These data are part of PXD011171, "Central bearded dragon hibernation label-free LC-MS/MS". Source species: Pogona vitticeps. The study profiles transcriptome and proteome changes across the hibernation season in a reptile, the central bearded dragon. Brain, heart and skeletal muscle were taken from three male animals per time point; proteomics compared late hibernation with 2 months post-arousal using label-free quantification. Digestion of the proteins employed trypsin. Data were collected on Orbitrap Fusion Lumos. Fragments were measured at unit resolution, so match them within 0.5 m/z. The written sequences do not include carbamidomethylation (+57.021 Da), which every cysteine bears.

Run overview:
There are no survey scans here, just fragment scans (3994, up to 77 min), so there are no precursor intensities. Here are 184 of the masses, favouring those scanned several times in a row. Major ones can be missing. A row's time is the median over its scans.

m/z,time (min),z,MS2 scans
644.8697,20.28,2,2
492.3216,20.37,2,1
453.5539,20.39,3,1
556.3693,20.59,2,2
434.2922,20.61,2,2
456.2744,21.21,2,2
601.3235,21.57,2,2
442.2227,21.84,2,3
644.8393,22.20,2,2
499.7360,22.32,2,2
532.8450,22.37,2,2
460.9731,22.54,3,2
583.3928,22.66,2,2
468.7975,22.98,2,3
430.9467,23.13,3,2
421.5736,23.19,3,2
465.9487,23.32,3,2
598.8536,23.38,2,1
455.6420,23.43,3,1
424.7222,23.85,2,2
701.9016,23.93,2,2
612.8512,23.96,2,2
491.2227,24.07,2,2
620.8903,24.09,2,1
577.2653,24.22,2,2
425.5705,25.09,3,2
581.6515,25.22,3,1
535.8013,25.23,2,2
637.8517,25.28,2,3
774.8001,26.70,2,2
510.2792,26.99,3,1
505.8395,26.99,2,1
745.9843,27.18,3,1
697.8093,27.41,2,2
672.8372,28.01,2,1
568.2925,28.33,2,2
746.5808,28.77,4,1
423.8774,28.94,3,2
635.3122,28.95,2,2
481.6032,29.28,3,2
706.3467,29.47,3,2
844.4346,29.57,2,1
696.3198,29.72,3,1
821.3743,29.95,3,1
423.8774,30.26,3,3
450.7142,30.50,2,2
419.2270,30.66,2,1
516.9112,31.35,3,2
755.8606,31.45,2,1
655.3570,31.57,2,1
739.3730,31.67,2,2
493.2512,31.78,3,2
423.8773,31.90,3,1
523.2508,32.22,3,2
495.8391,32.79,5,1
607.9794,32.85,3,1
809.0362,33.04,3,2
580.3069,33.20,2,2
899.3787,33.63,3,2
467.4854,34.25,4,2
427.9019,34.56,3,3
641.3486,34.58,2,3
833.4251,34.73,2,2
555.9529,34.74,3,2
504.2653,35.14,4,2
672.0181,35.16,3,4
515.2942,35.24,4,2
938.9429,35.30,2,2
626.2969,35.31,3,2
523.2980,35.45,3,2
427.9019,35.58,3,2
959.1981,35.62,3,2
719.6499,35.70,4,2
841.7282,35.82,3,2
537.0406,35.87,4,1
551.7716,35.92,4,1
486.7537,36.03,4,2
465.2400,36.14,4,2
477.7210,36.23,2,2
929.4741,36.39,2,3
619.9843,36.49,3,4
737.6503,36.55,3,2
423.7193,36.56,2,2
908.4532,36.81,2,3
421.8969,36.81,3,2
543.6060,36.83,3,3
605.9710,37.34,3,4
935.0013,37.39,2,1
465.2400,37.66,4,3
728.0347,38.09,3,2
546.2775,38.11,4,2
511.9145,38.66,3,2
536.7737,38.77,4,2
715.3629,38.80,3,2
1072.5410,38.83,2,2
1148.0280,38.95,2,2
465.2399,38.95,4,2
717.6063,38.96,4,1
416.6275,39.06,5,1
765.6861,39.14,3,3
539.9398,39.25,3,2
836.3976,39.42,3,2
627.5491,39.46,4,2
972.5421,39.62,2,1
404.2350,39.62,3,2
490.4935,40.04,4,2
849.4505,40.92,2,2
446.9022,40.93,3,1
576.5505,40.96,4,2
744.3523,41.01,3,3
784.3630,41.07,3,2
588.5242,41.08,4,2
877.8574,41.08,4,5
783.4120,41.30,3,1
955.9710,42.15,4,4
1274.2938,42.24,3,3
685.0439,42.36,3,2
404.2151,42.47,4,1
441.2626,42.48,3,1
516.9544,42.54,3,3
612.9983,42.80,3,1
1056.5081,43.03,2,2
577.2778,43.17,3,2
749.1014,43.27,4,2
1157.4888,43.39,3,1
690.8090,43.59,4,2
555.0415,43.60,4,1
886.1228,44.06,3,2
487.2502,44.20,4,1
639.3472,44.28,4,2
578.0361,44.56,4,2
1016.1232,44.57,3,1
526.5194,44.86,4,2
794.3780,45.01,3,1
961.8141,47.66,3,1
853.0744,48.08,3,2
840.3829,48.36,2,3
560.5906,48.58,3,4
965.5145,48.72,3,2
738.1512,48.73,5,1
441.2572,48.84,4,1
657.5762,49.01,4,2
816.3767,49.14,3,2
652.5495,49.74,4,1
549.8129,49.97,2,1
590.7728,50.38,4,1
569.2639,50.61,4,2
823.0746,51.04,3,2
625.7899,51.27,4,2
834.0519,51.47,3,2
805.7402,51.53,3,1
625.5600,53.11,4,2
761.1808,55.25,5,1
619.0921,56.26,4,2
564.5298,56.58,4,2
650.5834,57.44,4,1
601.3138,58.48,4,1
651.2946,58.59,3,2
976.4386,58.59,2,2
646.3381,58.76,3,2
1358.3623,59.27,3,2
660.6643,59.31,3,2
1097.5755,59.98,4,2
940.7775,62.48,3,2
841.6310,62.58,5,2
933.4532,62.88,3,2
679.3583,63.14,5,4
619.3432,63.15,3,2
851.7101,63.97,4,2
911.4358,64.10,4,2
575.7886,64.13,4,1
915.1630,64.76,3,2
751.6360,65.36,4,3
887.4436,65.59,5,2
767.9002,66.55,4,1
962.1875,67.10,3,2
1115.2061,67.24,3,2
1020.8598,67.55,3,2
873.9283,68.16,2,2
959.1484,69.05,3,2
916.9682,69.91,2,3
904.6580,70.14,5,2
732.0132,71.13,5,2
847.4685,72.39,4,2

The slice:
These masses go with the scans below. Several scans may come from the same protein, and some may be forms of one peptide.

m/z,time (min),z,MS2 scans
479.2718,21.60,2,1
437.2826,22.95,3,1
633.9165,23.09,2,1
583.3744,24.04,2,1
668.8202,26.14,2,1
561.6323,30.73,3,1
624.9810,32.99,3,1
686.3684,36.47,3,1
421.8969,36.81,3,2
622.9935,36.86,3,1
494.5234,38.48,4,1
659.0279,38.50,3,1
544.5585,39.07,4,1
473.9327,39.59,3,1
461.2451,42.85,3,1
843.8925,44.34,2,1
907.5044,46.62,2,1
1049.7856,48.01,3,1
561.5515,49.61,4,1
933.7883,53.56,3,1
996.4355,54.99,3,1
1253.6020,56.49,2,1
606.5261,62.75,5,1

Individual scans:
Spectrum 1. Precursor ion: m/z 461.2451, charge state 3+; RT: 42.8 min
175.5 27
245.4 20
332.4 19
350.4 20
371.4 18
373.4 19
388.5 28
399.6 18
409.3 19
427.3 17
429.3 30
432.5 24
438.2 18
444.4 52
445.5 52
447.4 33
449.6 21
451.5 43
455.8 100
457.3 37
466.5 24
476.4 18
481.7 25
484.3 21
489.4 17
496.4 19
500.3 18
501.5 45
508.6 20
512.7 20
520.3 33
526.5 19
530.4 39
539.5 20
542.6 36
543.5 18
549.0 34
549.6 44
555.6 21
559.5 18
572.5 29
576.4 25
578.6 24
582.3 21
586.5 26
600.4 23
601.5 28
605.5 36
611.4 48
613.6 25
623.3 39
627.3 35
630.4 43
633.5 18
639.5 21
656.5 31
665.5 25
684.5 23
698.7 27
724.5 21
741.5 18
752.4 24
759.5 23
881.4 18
Labelled peaks: 388.5 = y3 +LKK | 501.5 = y4 +L | 630.4 = y5 +E | 759.5 = y6 +E | 627.3 = y10^2+ | 373.4 = b3 +KDE | 623.3 = b5 +SY | 752.4 = b6 +E | 881.4 = b7 +E | 371.4 = y3-17 or y6-18^2+
Rank 1: KDESYEELLKK
Conf.: almost certain, 99%

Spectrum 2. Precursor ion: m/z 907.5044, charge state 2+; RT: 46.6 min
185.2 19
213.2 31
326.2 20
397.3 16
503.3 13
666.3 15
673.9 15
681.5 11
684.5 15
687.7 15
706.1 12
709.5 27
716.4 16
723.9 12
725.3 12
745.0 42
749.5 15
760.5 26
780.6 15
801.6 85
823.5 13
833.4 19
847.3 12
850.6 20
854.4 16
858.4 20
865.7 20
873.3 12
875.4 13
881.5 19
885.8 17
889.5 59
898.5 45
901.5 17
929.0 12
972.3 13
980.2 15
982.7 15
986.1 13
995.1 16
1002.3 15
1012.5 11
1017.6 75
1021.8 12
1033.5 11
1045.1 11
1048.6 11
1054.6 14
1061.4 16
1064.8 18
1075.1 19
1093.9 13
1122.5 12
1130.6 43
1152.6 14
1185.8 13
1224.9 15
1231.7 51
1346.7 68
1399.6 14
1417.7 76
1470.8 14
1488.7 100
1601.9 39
Labelled peaks: 503.3 = y4 | 760.5 = y6 +QE | 889.5 = y7 +E | 1017.6 = y8 +K | 1130.6 = y9 +I | 1231.7 = y10 +T | 1346.7 = y11 +D | 673.9 = y11^2+ | 1417.7 = y12 +A | 709.5 = y12^2+ | 1488.7 = y13 +A | 745.0 = y13^2+ | 1601.9 = y14 +I | 801.6 = y14^2+ | 213.2 = b2 +VI | 326.2 = b3 +I | 397.3 = b4 +A | 684.5 = b7 +ADT | 1054.6 = b10 +IKE | 1470.8 = y13-18 | 666.3 = b7-18 | 185.2 = a2 | 898.5 = precursor-18^2+
Rank 1: VIIAADTIKEQEQISR
Conf.: almost certain, 99%

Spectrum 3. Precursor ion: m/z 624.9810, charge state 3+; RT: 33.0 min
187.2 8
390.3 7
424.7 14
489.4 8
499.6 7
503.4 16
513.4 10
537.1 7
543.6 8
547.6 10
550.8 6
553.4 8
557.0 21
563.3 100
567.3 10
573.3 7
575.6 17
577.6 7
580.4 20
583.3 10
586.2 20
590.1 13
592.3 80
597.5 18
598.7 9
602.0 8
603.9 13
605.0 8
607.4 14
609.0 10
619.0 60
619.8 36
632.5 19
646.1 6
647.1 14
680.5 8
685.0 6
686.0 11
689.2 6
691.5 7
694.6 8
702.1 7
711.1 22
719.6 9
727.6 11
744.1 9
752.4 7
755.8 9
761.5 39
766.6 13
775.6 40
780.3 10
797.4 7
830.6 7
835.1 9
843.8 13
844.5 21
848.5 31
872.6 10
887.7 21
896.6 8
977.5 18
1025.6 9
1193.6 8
Labelled peaks: 390.3 = y3 +RSK | 503.4 = y4 +L | 632.5 = y5 +E | 761.5 = y6 +E | 848.5 = y7 +S | 977.5 = y8 +E | 489.4 = y8^2+ | 1193.6 = y10 +SE | 597.5 = y10^2+ | 647.1 = y11^2+ +V | 711.1 = y12^2+ +K | 775.6 = y13^2+ +E | 843.8 = y14^2+ +H | 887.7 = y15^2+ +S | 592.3 = y15^3+ | 187.2 = b2 +VS | 680.5 = b6 | 896.6 = b8 +SE | 1025.6 = b9 +E | 513.4 = b9^2+ | 557.0 = b10^2+ +S | 686.0 = b12^2+ +EE | 830.6 = y7-18 | 702.1 = y12-18^2+ | 766.6 = y13-18^2+ | 835.1 = y14-18^2+ | 553.4 = a5 | 563.3 = y14^3+ or b5-18 | 619.0 = precursor-18^3+
Rank 1: VSHEKVSEESEELRSK
Conf.: almost certain, 99%

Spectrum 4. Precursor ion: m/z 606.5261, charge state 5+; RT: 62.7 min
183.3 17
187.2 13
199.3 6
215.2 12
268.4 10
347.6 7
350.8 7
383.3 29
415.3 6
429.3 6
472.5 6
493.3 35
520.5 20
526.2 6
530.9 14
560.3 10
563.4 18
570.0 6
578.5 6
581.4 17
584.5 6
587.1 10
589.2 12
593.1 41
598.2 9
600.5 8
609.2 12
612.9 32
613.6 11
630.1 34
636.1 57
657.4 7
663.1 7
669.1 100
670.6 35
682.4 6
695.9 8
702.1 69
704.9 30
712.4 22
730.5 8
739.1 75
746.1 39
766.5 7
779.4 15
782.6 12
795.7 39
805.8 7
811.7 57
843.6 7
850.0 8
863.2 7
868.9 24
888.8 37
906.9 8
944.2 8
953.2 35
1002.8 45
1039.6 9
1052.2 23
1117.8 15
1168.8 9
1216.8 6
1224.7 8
Labelled peaks: 350.8 = y6^2+ | 415.3 = y7^2+ +E | 1039.6 = y9 +PL | 520.5 = y9^2+ | 584.5 = y10^2+ +K | 1224.7 = y11 +G | 612.9 = y11^2+ | 670.6 = y12^2+ +D | 739.1 = y13^2+ +H | 493.3 = y13^3+ | 795.7 = y14^2+ +L | 530.9 = y14^3+ | 888.8 = y15^2+ +W | 593.1 = y15^3+ | 953.2 = y16^2+ +E | 636.1 = y16^3+ | 1002.8 = y17^2+ +V | 669.1 = y17^3+ | 1052.2 = y18^2+ +V | 702.1 = y18^3+ | 1117.8 = y19^2+ +M | 779.4 = y20^3+ +T | 1216.8 = y21^2+ +P | 811.7 = y21^3+ | 850.0 = y22^3+ +D | 868.9 = y23^3+ +G | 215.2 = b2 +LT | 682.4 = y6-18 | 944.2 = y16-18^2+ | 187.2 = a2
Rank 1: LTPIGDPTMVVEWLHDGKPLEAANRLR
Conf.: almost certain, 99%

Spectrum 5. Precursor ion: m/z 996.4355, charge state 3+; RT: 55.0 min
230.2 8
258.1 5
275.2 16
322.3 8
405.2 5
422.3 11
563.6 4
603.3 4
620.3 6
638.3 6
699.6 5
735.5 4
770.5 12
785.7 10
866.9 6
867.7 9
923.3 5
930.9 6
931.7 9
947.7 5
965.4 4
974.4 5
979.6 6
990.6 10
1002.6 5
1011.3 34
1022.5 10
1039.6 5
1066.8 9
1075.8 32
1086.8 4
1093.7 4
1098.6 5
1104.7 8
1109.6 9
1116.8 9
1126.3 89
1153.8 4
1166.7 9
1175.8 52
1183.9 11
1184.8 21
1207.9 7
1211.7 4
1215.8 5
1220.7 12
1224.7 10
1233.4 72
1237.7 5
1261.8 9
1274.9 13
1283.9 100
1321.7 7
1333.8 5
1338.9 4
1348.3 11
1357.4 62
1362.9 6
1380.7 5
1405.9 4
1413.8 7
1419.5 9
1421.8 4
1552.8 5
Labelled peaks: 322.3 = y2 +FR | 770.5 = y5 +RYE | 1039.6 = y8 +PGD | 699.6 = y12^2+ | 785.7 = y14^2+ +TA | 866.9 = y15^2+ +Y | 930.9 = y16^2+ +Q | 1011.3 = y17^2+ +C | 1075.8 = y18^2+ +E | 1126.3 = y19^2+ +T | 1175.8 = y20^2+ +V | 1233.4 = y21^2+ +D | 1283.9 = y22^2+ +T | 1357.4 = y23^2+ +F | 275.2 = b2 +CN | 422.3 = b3 +F | 638.3 = b5 +TD | 1333.8 = b23^2+ | 1022.5 = y8-17 | 1552.8 = y14-17 | 1066.8 = y18-18^2+ | 1166.7 = y20-18^2+ | 1274.9 = y22-18^2+ | 1348.3 = y23-18^2+ | 258.1 = b2-17 | 405.2 = b3-17 | 990.6 = precursor-18^3+
Rank 1: CNFTDVTECQYTATGLSPGDRYEFR
Conf.: almost certain, 99%

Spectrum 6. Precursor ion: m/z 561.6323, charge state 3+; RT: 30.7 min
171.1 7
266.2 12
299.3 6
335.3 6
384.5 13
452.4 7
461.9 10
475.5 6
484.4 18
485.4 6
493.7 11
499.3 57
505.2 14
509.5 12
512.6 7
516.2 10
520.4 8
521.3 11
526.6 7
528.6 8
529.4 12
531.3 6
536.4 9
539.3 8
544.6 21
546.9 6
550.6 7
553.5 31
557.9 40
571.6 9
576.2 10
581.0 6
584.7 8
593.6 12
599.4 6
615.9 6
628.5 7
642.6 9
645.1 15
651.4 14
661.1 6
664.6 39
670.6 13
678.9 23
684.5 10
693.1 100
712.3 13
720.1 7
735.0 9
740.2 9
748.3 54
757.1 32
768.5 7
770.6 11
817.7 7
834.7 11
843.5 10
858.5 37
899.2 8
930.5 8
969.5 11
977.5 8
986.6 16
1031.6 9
Labelled peaks: 843.5 = y7 | 930.5 = y8 +S | 1031.6 = y9 +T | 516.2 = y9^2+ | 615.9 = y11^2+ +AQ | 664.6 = y12^2+ +P | 693.1 = y13^2+ +G | 757.1 = y14^2+ +Q | 505.2 = y14^3+ | 171.1 = b2 +GI | 299.3 = b3 +Q
Rank 1: GIQGPAQTSPKDEAKR
Conf.: highly likely, 90%

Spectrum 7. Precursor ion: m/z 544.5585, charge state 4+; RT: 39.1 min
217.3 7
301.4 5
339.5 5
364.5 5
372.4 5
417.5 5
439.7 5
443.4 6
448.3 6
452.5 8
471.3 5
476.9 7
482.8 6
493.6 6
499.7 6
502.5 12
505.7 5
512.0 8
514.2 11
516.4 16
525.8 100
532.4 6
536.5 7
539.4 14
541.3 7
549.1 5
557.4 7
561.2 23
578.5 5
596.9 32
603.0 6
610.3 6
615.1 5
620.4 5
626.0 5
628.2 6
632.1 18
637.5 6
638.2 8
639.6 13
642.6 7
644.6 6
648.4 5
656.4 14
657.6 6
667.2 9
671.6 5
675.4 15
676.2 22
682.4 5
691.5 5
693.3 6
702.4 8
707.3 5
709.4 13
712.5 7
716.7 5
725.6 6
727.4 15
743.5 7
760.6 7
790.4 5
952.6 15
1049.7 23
Labelled peaks: 443.4 = y4 | 642.6 = y6 +KA | 952.6 = y10 | 1049.7 = y11 +P | 525.8 = y11^2+ | 561.2 = y12^2+ +A | 596.9 = y13^2+ +A | 632.1 = y14^2+ +A | 675.4 = y15^2+ +S | 760.6 = y17^2+ +AV | 557.4 = b6 | 656.4 = b7 +V | 727.4 = b8 +A | 539.4 = b6-18 | 709.4 = b8-18 | 657.6 = b7 iso1
Rank 1: SETAPAVAVSAAAPPAAAKAPAKK
Conf.: almost certain, 99%

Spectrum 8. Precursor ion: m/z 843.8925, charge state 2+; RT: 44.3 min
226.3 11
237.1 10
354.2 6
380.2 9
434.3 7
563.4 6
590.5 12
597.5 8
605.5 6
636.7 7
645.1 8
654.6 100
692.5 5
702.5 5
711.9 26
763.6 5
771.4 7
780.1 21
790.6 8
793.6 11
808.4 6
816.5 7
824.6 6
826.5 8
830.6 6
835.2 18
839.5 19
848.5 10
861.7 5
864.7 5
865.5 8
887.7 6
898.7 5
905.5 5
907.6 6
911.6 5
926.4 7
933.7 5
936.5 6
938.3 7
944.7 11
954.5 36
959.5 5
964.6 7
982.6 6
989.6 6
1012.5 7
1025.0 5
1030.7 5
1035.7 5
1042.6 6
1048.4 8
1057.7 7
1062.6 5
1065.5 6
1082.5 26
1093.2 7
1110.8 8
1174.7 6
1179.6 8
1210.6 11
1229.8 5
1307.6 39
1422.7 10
Labelled peaks: 434.3 = y3 +MRK | 563.4 = y4 +E | 692.5 = y5 +E | 839.5 = y6 +F | 954.5 = y7 +D | 1082.5 = y8 +K | 1210.6 = y9 +Q | 1307.6 = y10 +P | 654.6 = y10^2+ | 1422.7 = y11 +D | 711.9 = y11^2+ | 793.6 = y12^2+ +Y | 380.2 = b3 +TYD | 848.5 = b7 | 936.5 = y7-18 | 1065.5 = y8-17 | 237.1 = a2 | 835.2 = precursor-18^2+
Rank 1: TYDPQKDFEEMRK
Conf.: almost certain, 99%

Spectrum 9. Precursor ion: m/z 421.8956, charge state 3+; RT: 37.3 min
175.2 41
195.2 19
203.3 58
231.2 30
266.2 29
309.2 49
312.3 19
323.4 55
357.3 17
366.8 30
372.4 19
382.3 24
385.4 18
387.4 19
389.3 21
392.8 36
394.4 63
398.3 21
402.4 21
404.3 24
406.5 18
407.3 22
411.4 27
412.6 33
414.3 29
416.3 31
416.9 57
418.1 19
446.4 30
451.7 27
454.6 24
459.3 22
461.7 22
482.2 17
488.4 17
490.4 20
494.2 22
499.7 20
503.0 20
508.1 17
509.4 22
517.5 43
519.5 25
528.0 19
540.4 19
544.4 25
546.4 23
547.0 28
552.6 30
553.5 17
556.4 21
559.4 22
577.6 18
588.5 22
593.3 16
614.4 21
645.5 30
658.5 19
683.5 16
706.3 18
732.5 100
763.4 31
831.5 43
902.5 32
Labelled peaks: 175.2 = y1 +R | 544.4 = y4 +QIK | 645.5 = y5 +T | 323.4 = y5^2+ | 732.5 = y6 +S | 366.8 = y6^2+ | 831.5 = y7 +V | 902.5 = y8 +A | 451.7 = y8^2+ | 517.5 = y9^2+ +M | 231.2 = b2 +TE | 398.3 = y3-18 | 203.3 = a2
Rank 1: TEMAVSTQIKR
Conf.: almost certain, 99%

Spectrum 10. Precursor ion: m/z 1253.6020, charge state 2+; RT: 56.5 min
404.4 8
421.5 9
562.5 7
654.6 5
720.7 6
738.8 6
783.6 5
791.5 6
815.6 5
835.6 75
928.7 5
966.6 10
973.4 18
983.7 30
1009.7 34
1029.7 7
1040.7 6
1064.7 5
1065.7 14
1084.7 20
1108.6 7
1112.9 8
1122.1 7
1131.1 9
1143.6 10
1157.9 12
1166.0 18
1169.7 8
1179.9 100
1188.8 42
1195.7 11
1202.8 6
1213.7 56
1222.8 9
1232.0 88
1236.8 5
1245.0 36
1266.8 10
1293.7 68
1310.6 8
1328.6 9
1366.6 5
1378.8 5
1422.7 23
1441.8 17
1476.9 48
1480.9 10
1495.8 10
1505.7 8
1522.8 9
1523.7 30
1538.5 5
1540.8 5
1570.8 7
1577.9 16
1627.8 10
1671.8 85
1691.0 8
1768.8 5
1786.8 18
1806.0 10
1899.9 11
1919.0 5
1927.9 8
Labelled peaks: 562.5 = y5 | 983.7 = y9 | 1084.7 = y10 +T | 1213.7 = y11 +E | 1328.6 = y12 +D | 1441.8 = y13 +L | 1570.8 = y14 +E | 1671.8 = y15 +T | 1786.8 = y16 +D | 1899.9 = y17 +L | 421.5 = b3 +TYR | 720.7 = b5 +WL | 835.6 = b6 +D | 1065.7 = b8 +TE | 1293.7 = b10 +LD | 1422.7 = b11 +E | 1523.7 = b12 +T | 973.4 = b16^2+ | 966.6 = y9-17 | 1195.7 = y11-18 | 1310.6 = y12-18 | 1768.8 = y16-18 | 404.4 = b3-17 | 1505.7 = b12-18 | 1927.9 = b16-17 | 1495.8 = a12 | 1245.0 = precursor-18^2+
Rank 1: TYRWLDTELDETPPARPVTDM
Conf.: almost certain, 99%

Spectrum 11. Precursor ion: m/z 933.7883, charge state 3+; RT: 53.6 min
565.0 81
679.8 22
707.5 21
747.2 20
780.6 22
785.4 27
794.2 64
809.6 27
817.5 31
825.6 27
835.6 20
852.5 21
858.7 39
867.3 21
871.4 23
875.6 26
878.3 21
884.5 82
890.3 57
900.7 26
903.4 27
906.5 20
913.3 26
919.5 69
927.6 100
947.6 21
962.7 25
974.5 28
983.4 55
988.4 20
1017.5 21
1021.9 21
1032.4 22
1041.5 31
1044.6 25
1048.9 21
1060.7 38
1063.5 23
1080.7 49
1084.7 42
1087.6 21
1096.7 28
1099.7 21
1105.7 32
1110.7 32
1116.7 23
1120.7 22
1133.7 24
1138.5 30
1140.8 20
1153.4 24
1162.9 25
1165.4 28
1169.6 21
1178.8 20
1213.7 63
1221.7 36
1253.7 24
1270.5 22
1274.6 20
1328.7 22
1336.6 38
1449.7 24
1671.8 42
Against scan 10, the neutral mass is about 293.15 Da heavier. Recurring here: scan 10's y9, y10, y11, y12 and y15.
Labelled peaks: 983.4 = y9 | 1084.7 = y10 +T | 1213.7 = y11 +E | 1328.7 = y12 +D | 1671.8 = y15 +TEL | 1253.7 = y21^2+ | 565.0 = b8^2+ | 794.2 = b12^2+ | 858.7 = b13^2+ +E | 1041.5 = b17^2+ | 884.5 = b22^3+ | 1110.7 = b8-18 or b18-18^2+
Rank 1: HRTYRWLDTELDETPPARPVTDM
Conf.: highly likely, 90%

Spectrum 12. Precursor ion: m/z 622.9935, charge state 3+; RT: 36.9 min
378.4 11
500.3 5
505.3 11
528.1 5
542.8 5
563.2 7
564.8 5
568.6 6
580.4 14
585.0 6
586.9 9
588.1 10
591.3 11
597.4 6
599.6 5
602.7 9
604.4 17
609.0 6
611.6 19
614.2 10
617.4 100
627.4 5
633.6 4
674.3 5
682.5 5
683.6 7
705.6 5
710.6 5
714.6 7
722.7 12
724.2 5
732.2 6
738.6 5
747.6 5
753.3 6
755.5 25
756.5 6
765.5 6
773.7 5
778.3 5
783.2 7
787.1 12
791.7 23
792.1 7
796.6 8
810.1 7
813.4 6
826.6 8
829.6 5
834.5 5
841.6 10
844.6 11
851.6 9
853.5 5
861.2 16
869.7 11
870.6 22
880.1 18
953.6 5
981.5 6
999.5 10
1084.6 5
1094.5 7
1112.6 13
Labelled peaks: 505.3 = y4 | 755.5 = y6 +HI | 378.4 = y6^2+ | 627.4 = y10^2+ | 705.6 = y11^2+ +R | 791.7 = y13^2+ +AT | 869.7 = y15^2+ +GV | 614.2 = b6 | 999.5 = b9 +QEQ | 500.3 = b9^2+ | 1112.6 = b10 +I | 796.6 = b14^2+ | 861.2 = b15^2+ +E | 617.4 = precursor-18^3+ | 756.5 = y6 iso1
Rank 1: EGVATRQEQIHITQEK
Conf.: almost certain, 99%

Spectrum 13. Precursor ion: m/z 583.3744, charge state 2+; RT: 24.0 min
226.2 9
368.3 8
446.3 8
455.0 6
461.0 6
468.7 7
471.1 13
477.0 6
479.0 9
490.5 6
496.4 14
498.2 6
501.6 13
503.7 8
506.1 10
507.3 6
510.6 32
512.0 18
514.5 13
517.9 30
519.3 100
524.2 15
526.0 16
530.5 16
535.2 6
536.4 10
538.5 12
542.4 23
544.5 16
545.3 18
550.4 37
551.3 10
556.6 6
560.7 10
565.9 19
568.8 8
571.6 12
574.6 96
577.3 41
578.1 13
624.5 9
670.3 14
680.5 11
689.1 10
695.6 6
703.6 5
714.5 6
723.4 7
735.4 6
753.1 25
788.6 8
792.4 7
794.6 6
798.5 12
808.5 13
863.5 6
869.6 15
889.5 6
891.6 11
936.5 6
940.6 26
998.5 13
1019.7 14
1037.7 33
Labelled peaks: 542.4 = y6 | 670.3 = y7 +K | 798.5 = y8 +K | 869.6 = y9 +A | 940.6 = y10 +A | 471.1 = y10^2+ | 1037.7 = y11 +P | 519.3 = y11^2+ | 226.2 = b2 +KP | 368.3 = b4 +AA | 496.4 = b5 +K | 624.5 = b6 +K | 792.4 = b8 +PA | 863.5 = b9 +A | 1019.7 = b11 +GV | 510.6 = b11^2+ | 703.6 = b7-18 | 574.6 = precursor-18^2+
Rank 1: KPAAKKPAAGVK
Conf.: almost certain, 99%

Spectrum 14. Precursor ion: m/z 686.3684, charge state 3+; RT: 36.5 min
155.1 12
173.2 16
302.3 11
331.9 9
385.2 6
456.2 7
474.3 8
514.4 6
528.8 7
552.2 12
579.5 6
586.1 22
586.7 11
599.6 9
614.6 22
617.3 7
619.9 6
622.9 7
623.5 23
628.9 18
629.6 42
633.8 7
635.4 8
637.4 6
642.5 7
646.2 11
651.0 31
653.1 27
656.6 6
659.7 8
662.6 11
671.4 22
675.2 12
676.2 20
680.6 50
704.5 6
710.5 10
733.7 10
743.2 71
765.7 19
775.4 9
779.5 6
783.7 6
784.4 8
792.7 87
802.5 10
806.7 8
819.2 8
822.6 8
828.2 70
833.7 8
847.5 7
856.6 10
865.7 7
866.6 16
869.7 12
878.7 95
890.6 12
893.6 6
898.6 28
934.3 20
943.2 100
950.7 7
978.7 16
Labelled peaks: 662.6 = y5 | 331.9 = y5^2+ | 890.6 = y7 +VE | 514.4 = y8^2+ +H | 614.6 = y10^2+ +TV | 743.2 = y12^2+ +EK | 792.7 = y13^2+ +V | 528.8 = y13^3+ | 828.2 = y14^2+ +A | 878.7 = y15^2+ +T | 943.2 = y16^2+ +E | 978.7 = y17^2+ +A | 653.1 = y17^3+ | 173.2 = b2 +TA | 302.3 = b3 +E | 474.3 = b5 +TA | 633.8 = b12^2+ | 893.6 = b16^2+ | 869.7 = y15-18^2+ | 155.1 = b2-18 | 385.2 = b4-18 | 456.2 = b5-18 | 680.6 = precursor-18^3+
Rank 1: TAETAVEKTVHVEHPRPR
Conf.: almost certain, 99%

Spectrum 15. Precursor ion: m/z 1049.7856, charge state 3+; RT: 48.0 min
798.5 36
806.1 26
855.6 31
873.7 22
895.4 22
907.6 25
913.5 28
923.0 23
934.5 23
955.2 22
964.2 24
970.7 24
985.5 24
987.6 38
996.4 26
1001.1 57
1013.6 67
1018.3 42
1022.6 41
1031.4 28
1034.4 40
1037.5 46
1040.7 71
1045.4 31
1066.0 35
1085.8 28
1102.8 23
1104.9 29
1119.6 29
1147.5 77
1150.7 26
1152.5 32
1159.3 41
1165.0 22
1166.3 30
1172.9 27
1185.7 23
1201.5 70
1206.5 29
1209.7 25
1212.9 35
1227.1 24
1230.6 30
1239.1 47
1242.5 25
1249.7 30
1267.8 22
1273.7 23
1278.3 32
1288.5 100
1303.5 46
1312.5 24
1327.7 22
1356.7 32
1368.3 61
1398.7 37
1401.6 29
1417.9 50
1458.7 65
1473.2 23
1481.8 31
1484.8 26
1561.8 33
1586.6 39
Labelled peaks: 798.5 = y7 | 913.5 = y8 +D | 1201.5 = y10 +CQ | 1288.5 = y11 +S | 1401.6 = y12 +L | 1458.7 = y13 +G | 1586.6 = y14 +Q | 1001.1 = y18^2+ | 1159.3 = y20^2+ +RC | 1239.1 = y21^2+ +C | 1303.5 = y22^2+ +E | 1368.3 = y23^2+ +E | 1417.9 = y24^2+ +V | 987.6 = b8 | 1147.5 = b9 +C | 1398.7 = b12 +PPG | 1561.8 = b13 +Y | 1473.2 = y25-18^2+ | 1119.6 = a9
Rank 1: ALEVEECRCPPGYQGLSCQDCAAGYTR
Conf.: almost certain, 99%

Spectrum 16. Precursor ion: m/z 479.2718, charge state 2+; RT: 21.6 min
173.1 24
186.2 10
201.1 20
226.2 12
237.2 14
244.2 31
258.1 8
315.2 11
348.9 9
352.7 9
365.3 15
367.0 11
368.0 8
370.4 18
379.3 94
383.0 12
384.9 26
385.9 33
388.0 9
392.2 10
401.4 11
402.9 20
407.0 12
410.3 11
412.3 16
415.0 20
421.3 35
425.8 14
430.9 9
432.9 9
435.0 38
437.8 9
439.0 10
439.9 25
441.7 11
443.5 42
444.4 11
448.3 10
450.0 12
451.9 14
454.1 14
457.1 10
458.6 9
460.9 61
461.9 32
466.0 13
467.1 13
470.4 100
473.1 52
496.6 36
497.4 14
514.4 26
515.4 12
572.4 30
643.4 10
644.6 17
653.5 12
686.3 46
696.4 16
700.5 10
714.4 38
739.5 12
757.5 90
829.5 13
Labelled peaks: 244.2 = y2 +PK | 315.2 = y3 +A | 572.4 = y5 +EK | 700.5 = y6 +K | 757.5 = y7 +G | 379.3 = y7^2+ | 201.1 = b2 +AE | 258.1 = b3 +G | 643.4 = b6 +KEK | 714.4 = b7 +A | 739.5 = y7-18 | 696.4 = b7-18 | 173.1 = a2 | 470.4 = precursor-18^2+
Rank 1: AEGKEKAPK
Conf.: almost certain, 99%

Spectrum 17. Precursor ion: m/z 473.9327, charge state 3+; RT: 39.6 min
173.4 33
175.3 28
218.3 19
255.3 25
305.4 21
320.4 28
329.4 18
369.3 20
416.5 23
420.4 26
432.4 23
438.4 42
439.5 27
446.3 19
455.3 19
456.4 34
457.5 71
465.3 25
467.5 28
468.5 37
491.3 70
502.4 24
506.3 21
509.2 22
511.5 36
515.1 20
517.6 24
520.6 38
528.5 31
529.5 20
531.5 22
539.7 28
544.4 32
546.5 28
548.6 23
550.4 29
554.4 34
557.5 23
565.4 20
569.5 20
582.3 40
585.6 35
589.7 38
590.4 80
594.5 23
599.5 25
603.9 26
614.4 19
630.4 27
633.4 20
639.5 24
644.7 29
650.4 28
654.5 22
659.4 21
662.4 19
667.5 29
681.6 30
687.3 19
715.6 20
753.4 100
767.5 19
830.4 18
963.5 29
Labelled peaks: 305.4 = y3 +ASK | 420.4 = y4 +D | 491.3 = y5 +A | 590.4 = y6 +V | 753.4 = y7 +Y | 963.5 = y9 +PL | 546.5 = y10^2+ +Q | 329.4 = b3 +TVK | 457.5 = b4 +Q | 554.4 = b5 +P | 667.5 = b6 +L | 465.3 = b8^2+ +YV | 456.4 = b8-18^2+
Rank 1: TVKQPLYVADASK
Conf.: almost certain, 99%

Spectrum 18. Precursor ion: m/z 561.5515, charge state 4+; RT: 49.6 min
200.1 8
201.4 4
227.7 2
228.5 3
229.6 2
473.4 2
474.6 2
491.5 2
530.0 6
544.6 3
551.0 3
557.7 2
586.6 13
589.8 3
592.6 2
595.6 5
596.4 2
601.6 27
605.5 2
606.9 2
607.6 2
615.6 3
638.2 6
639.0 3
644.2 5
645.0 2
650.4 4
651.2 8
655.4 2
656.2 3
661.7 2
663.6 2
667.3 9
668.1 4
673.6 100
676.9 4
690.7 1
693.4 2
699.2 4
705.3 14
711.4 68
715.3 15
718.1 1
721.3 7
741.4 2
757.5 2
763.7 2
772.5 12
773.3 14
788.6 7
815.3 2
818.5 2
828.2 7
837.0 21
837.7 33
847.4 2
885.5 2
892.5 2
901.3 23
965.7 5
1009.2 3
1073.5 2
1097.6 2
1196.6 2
Labelled peaks: 788.6 = y7 | 715.3 = y12^2+ | 772.5 = y13^2+ +D | 837.0 = y14^2+ +E | 901.3 = y15^2+ +K | 965.7 = y16^2+ +E | 644.2 = y16^3+ | 1009.2 = y17^2+ +S | 1073.5 = b9 | 667.3 = y17-18^3+
Rank 1: ILSEKEDEELLRPVTTSQR
Conf.: almost certain, 99%

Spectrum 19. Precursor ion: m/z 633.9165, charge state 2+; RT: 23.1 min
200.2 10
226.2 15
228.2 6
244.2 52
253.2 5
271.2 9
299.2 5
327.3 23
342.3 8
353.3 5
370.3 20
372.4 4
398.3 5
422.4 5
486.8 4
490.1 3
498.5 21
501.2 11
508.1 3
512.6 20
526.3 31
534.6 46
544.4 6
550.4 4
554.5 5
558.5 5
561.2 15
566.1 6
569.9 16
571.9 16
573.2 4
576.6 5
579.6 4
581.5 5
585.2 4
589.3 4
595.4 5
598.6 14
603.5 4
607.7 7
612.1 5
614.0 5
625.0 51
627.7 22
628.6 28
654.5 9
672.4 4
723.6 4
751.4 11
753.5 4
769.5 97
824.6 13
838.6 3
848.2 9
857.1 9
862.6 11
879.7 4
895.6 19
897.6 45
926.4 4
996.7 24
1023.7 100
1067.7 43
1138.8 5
Labelled peaks: 244.2 = y2 +PK | 372.4 = y3 +K | 544.4 = y5 +TA | 672.4 = y6 +K | 769.5 = y7 +P | 897.6 = y8 +K | 996.7 = y9 +V | 1067.7 = y10 +A | 534.6 = y10^2+ | 598.6 = y11^2+ +K | 200.2 = b2 +AK | 271.2 = b3 +A | 370.3 = b4 +V | 498.5 = b5 +K | 595.4 = b6 +P | 723.6 = b7 +K | 824.6 = b8 +T | 895.6 = b9 +A | 1023.7 = b10 +K | 512.6 = b10^2+ | 561.2 = b11^2+ +P | 226.2 = y2-18 | 526.3 = y5-18 | 654.5 = y6-18 | 751.4 = y7-18 | 879.7 = y8-18 | 253.2 = b3-18 | 353.3 = b4-17 | 342.3 = a4 | 625.0 = precursor-18^2+
Rank 1: AKAVKPKTAKPK
Conf.: almost certain, 99%

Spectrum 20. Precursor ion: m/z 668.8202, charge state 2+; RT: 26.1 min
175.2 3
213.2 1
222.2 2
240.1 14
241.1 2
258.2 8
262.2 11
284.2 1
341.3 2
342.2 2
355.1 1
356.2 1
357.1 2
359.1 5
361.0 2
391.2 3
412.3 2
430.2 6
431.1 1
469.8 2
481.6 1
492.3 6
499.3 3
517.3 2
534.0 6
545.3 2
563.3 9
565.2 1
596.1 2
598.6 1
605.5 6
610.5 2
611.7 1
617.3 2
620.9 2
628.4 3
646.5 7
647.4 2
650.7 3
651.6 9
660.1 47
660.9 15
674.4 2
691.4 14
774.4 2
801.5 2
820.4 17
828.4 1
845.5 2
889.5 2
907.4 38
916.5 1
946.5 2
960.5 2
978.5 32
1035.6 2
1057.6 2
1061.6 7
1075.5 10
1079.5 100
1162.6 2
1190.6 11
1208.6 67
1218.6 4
Labelled peaks: 175.2 = y1 +R | 262.2 = y2 +S | 391.2 = y3 +E | 492.3 = y4 +T | 563.3 = y5 +A | 691.4 = y6 +Q | 820.4 = y7 +E | 907.4 = y8 +S | 978.5 = y9 +A | 1079.5 = y10 +T | 1208.6 = y11 +E | 258.2 = b2 +KE | 359.1 = b3 +T | 430.2 = b4 +A | 517.3 = b5 +S | 646.5 = b6 +E | 774.4 = b7 +Q | 845.5 = b8 +A | 946.5 = b9 +T | 1075.5 = b10 +E | 1162.6 = b11 +S | 674.4 = y6-17 | 889.5 = y8-18 | 1061.6 = y10-18 | 1190.6 = y11-18 | 240.1 = b2-18 | 341.3 = b3-18 | 499.3 = b5-18 | 628.4 = b6-18 | 1057.6 = b10-18 | 660.1 = precursor-18^2+ | 431.1 = b4 iso1 | 647.4 = b6 iso1
Rank 1: KETASEQATESR
Conf.: almost certain, 99%

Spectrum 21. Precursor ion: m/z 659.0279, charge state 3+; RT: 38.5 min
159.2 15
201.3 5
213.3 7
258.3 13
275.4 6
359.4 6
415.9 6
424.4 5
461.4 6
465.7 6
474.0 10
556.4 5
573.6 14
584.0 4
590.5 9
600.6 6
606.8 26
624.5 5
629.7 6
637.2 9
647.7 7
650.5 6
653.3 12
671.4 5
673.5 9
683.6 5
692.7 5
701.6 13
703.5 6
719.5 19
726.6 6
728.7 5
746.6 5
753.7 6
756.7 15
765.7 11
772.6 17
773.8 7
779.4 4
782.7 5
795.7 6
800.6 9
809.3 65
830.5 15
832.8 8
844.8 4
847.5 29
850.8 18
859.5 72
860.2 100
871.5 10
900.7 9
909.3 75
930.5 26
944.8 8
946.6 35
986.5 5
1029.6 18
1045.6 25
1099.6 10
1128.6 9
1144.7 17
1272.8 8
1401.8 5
Labelled peaks: 275.4 = y2 +KK | 461.4 = y4 +SV | 590.5 = y5 +E | 719.5 = y6 +E | 847.5 = y7 +Q | 424.4 = y7^2+ | 946.6 = y8 +V | 474.0 = y8^2+ | 1045.6 = y9 +V | 1144.7 = y10 +V | 1272.8 = y11 +K | 637.2 = y11^2+ | 1401.8 = y12 +E | 701.6 = y12^2+ | 765.7 = y13^2+ +Q | 809.3 = y14^2+ +S | 859.5 = y15^2+ +T | 909.3 = y16^2+ +V | 606.8 = y16^3+ | 944.8 = y17^2+ +A | 159.2 = b2 +SA | 359.4 = b4 +VT | 703.5 = b7 +SQE | 930.5 = b9 +KV | 465.7 = b9^2+ | 1029.6 = b10 +V | 1128.6 = b11 +V | 830.5 = y7-17 | 756.7 = y13-18^2+ | 258.3 = b3 or y2-17 | 653.3 = precursor-18^3+
Rank 1: SAVTSQEKVVVQEESVKK
Conf.: almost certain, 99%

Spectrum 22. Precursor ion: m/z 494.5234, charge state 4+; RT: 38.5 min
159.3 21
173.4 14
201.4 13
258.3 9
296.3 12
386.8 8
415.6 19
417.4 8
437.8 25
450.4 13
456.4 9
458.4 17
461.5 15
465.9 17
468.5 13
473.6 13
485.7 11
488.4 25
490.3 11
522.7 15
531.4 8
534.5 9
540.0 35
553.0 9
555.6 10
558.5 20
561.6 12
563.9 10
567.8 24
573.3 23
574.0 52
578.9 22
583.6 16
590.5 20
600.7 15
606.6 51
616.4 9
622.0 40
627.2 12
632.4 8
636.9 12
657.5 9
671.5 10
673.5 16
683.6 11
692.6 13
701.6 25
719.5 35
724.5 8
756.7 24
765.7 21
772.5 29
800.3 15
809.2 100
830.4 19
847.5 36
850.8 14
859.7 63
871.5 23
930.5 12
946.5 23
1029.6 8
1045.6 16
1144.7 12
Same neutral mass as scan 21, in a different charge state and at about the same time. Shared peaks include scan 21's y9, y10, y11^2+, y12^2+, y13^2+, y14^2+, y15^2+ and y16^3+.
Labelled peaks: 461.5 = y4 | 590.5 = y5 +E | 719.5 = y6 +E | 847.5 = y7 +Q | 946.5 = y8 +V | 1045.6 = y9 +V | 1144.7 = y10 +V | 636.9 = y11^2+ +K | 701.6 = y12^2+ +E | 765.7 = y13^2+ +Q | 809.2 = y14^2+ +S | 540.0 = y14^3+ | 859.7 = y15^2+ +T | 606.6 = y16^3+ +V | 930.5 = b9 | 465.9 = b9^2+ | 1029.6 = b10 +V | 830.4 = y7-17 | 490.3 = precursor-18^4+
Rank 1: SAVTSQEKVVVQEESVKK
Conf.: almost certain, 99%

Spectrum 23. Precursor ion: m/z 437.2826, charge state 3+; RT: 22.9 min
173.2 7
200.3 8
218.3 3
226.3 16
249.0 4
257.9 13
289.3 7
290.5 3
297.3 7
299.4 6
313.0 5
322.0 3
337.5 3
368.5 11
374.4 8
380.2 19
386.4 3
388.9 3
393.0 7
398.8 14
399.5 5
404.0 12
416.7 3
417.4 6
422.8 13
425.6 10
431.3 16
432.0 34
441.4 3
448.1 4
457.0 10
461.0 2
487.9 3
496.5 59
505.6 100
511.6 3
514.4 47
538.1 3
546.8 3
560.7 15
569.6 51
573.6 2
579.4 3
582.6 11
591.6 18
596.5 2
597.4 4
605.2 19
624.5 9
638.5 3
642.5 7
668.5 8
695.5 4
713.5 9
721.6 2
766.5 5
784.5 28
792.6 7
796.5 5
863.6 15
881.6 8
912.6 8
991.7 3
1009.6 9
Labelled peaks: 218.3 = y2 +AK | 289.3 = y3 +A | 417.4 = y4 +K | 514.4 = y5 +P | 257.9 = y5^2+ | 642.5 = y6 +K | 322.0 = y6^2+ | 713.5 = y7 +A | 784.5 = y8 +A | 393.0 = y8^2+ | 912.6 = y9 +K | 457.0 = y9^2+ | 1009.6 = y10 +P | 505.6 = y10^2+ | 569.6 = y11^2+ +K | 605.2 = y12^2+ +A | 404.0 = y12^3+ | 173.2 = b2 +TA | 597.4 = b6 | 668.5 = b7 +A | 796.5 = b8 +K | 398.8 = b8^2+ | 511.6 = b10^2+ +PK | 546.8 = b11^2+ +A | 582.6 = b12^2+ +A | 579.4 = b6-18 | 380.2 = b4-18 or y11^3+ | 496.5 = y5-18 or y10-18^2+ | 431.3 = precursor-18^3+
Rank 1: TAKPKAAKPKAAK
Conf.: almost certain, 99%

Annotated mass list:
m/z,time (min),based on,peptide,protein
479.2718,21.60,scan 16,AEGKEKAPK,H1-4
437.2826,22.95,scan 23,TAKPKAAKPKAAK,H1-4
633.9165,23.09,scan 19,AKAVKPKTAKPK,H1-4
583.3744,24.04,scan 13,KPAAKKPAAGVK,H1-4
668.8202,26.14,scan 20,KETASEQATESR,TTN
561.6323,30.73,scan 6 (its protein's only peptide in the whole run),GIQGPAQTSPKDEAKR,NES (rests on one peptide)
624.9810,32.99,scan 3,VSHEKVSEESEELRSK,TTN
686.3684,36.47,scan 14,TAETAVEKTVHVEHPRPR,TTN
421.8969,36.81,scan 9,TEMAVSTQIKR,TTN
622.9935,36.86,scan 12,EGVATRQEQIHITQEK,TTN
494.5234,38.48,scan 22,SAVTSQEKVVVQEESVKK,TTN
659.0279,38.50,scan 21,SAVTSQEKVVVQEESVKK,TTN
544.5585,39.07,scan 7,SETAPAVAVSAAAPPAAAKAPAKK,H1-4
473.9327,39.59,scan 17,TVKQPLYVADASK,NDUFA9
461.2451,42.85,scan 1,KDESYEELLKK,TTN
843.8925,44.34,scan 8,TYDPQKDFEEMRK,COX6C
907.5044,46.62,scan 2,VIIAADTIKEQEQISR,TTN
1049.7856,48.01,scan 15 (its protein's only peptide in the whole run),ALEVEECRCPPGYQGLSCQDCAAGYTR,HSPG2 (rests on one peptide)
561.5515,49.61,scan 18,ILSEKEDEELLRPVTTSQR,TTN
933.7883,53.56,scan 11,HRTYRWLDTELDETPPARPVTDM,NDUFA9
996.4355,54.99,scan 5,CNFTDVTECQYTATGLSPGDRYEFR,TTN
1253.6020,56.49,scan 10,TYRWLDTELDETPPARPVTDM,NDUFA9
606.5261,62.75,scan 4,LTPIGDPTMVVEWLHDGKPLEAANRLR,TTN

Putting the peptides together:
- Scans 1, 2, 3, 4, 5, 9, 12, 14, 18, 20, 21 and 22: 11 peptides of Titin (TTN, A0ABM5EUM0). These scans cover residues 503-518, 531-546, 747-775, 1673-1699, 1931-1946, 1969-1979, 3679-3690, 29977-30001, 34272-34290 and 34912-34929 of its 35318 residues.
- Scans 7, 13, 16, 19 and 23: 5 peptides of Histone H1.4 (H1-4, A0A6J0T843). These scans cover residues 2-25, 113-121, 129-140 and 187-206 of its 215 residues.
- Scans 10, 11 and 17: 3 peptides of NADH dehydrogenase [ubiquinone] 1 alpha subcomplex subunit 9, mitochondrial (NDUFA9, A0A6J0V008). These scans cover residues 237-249 and 358-380 of its 380 residues.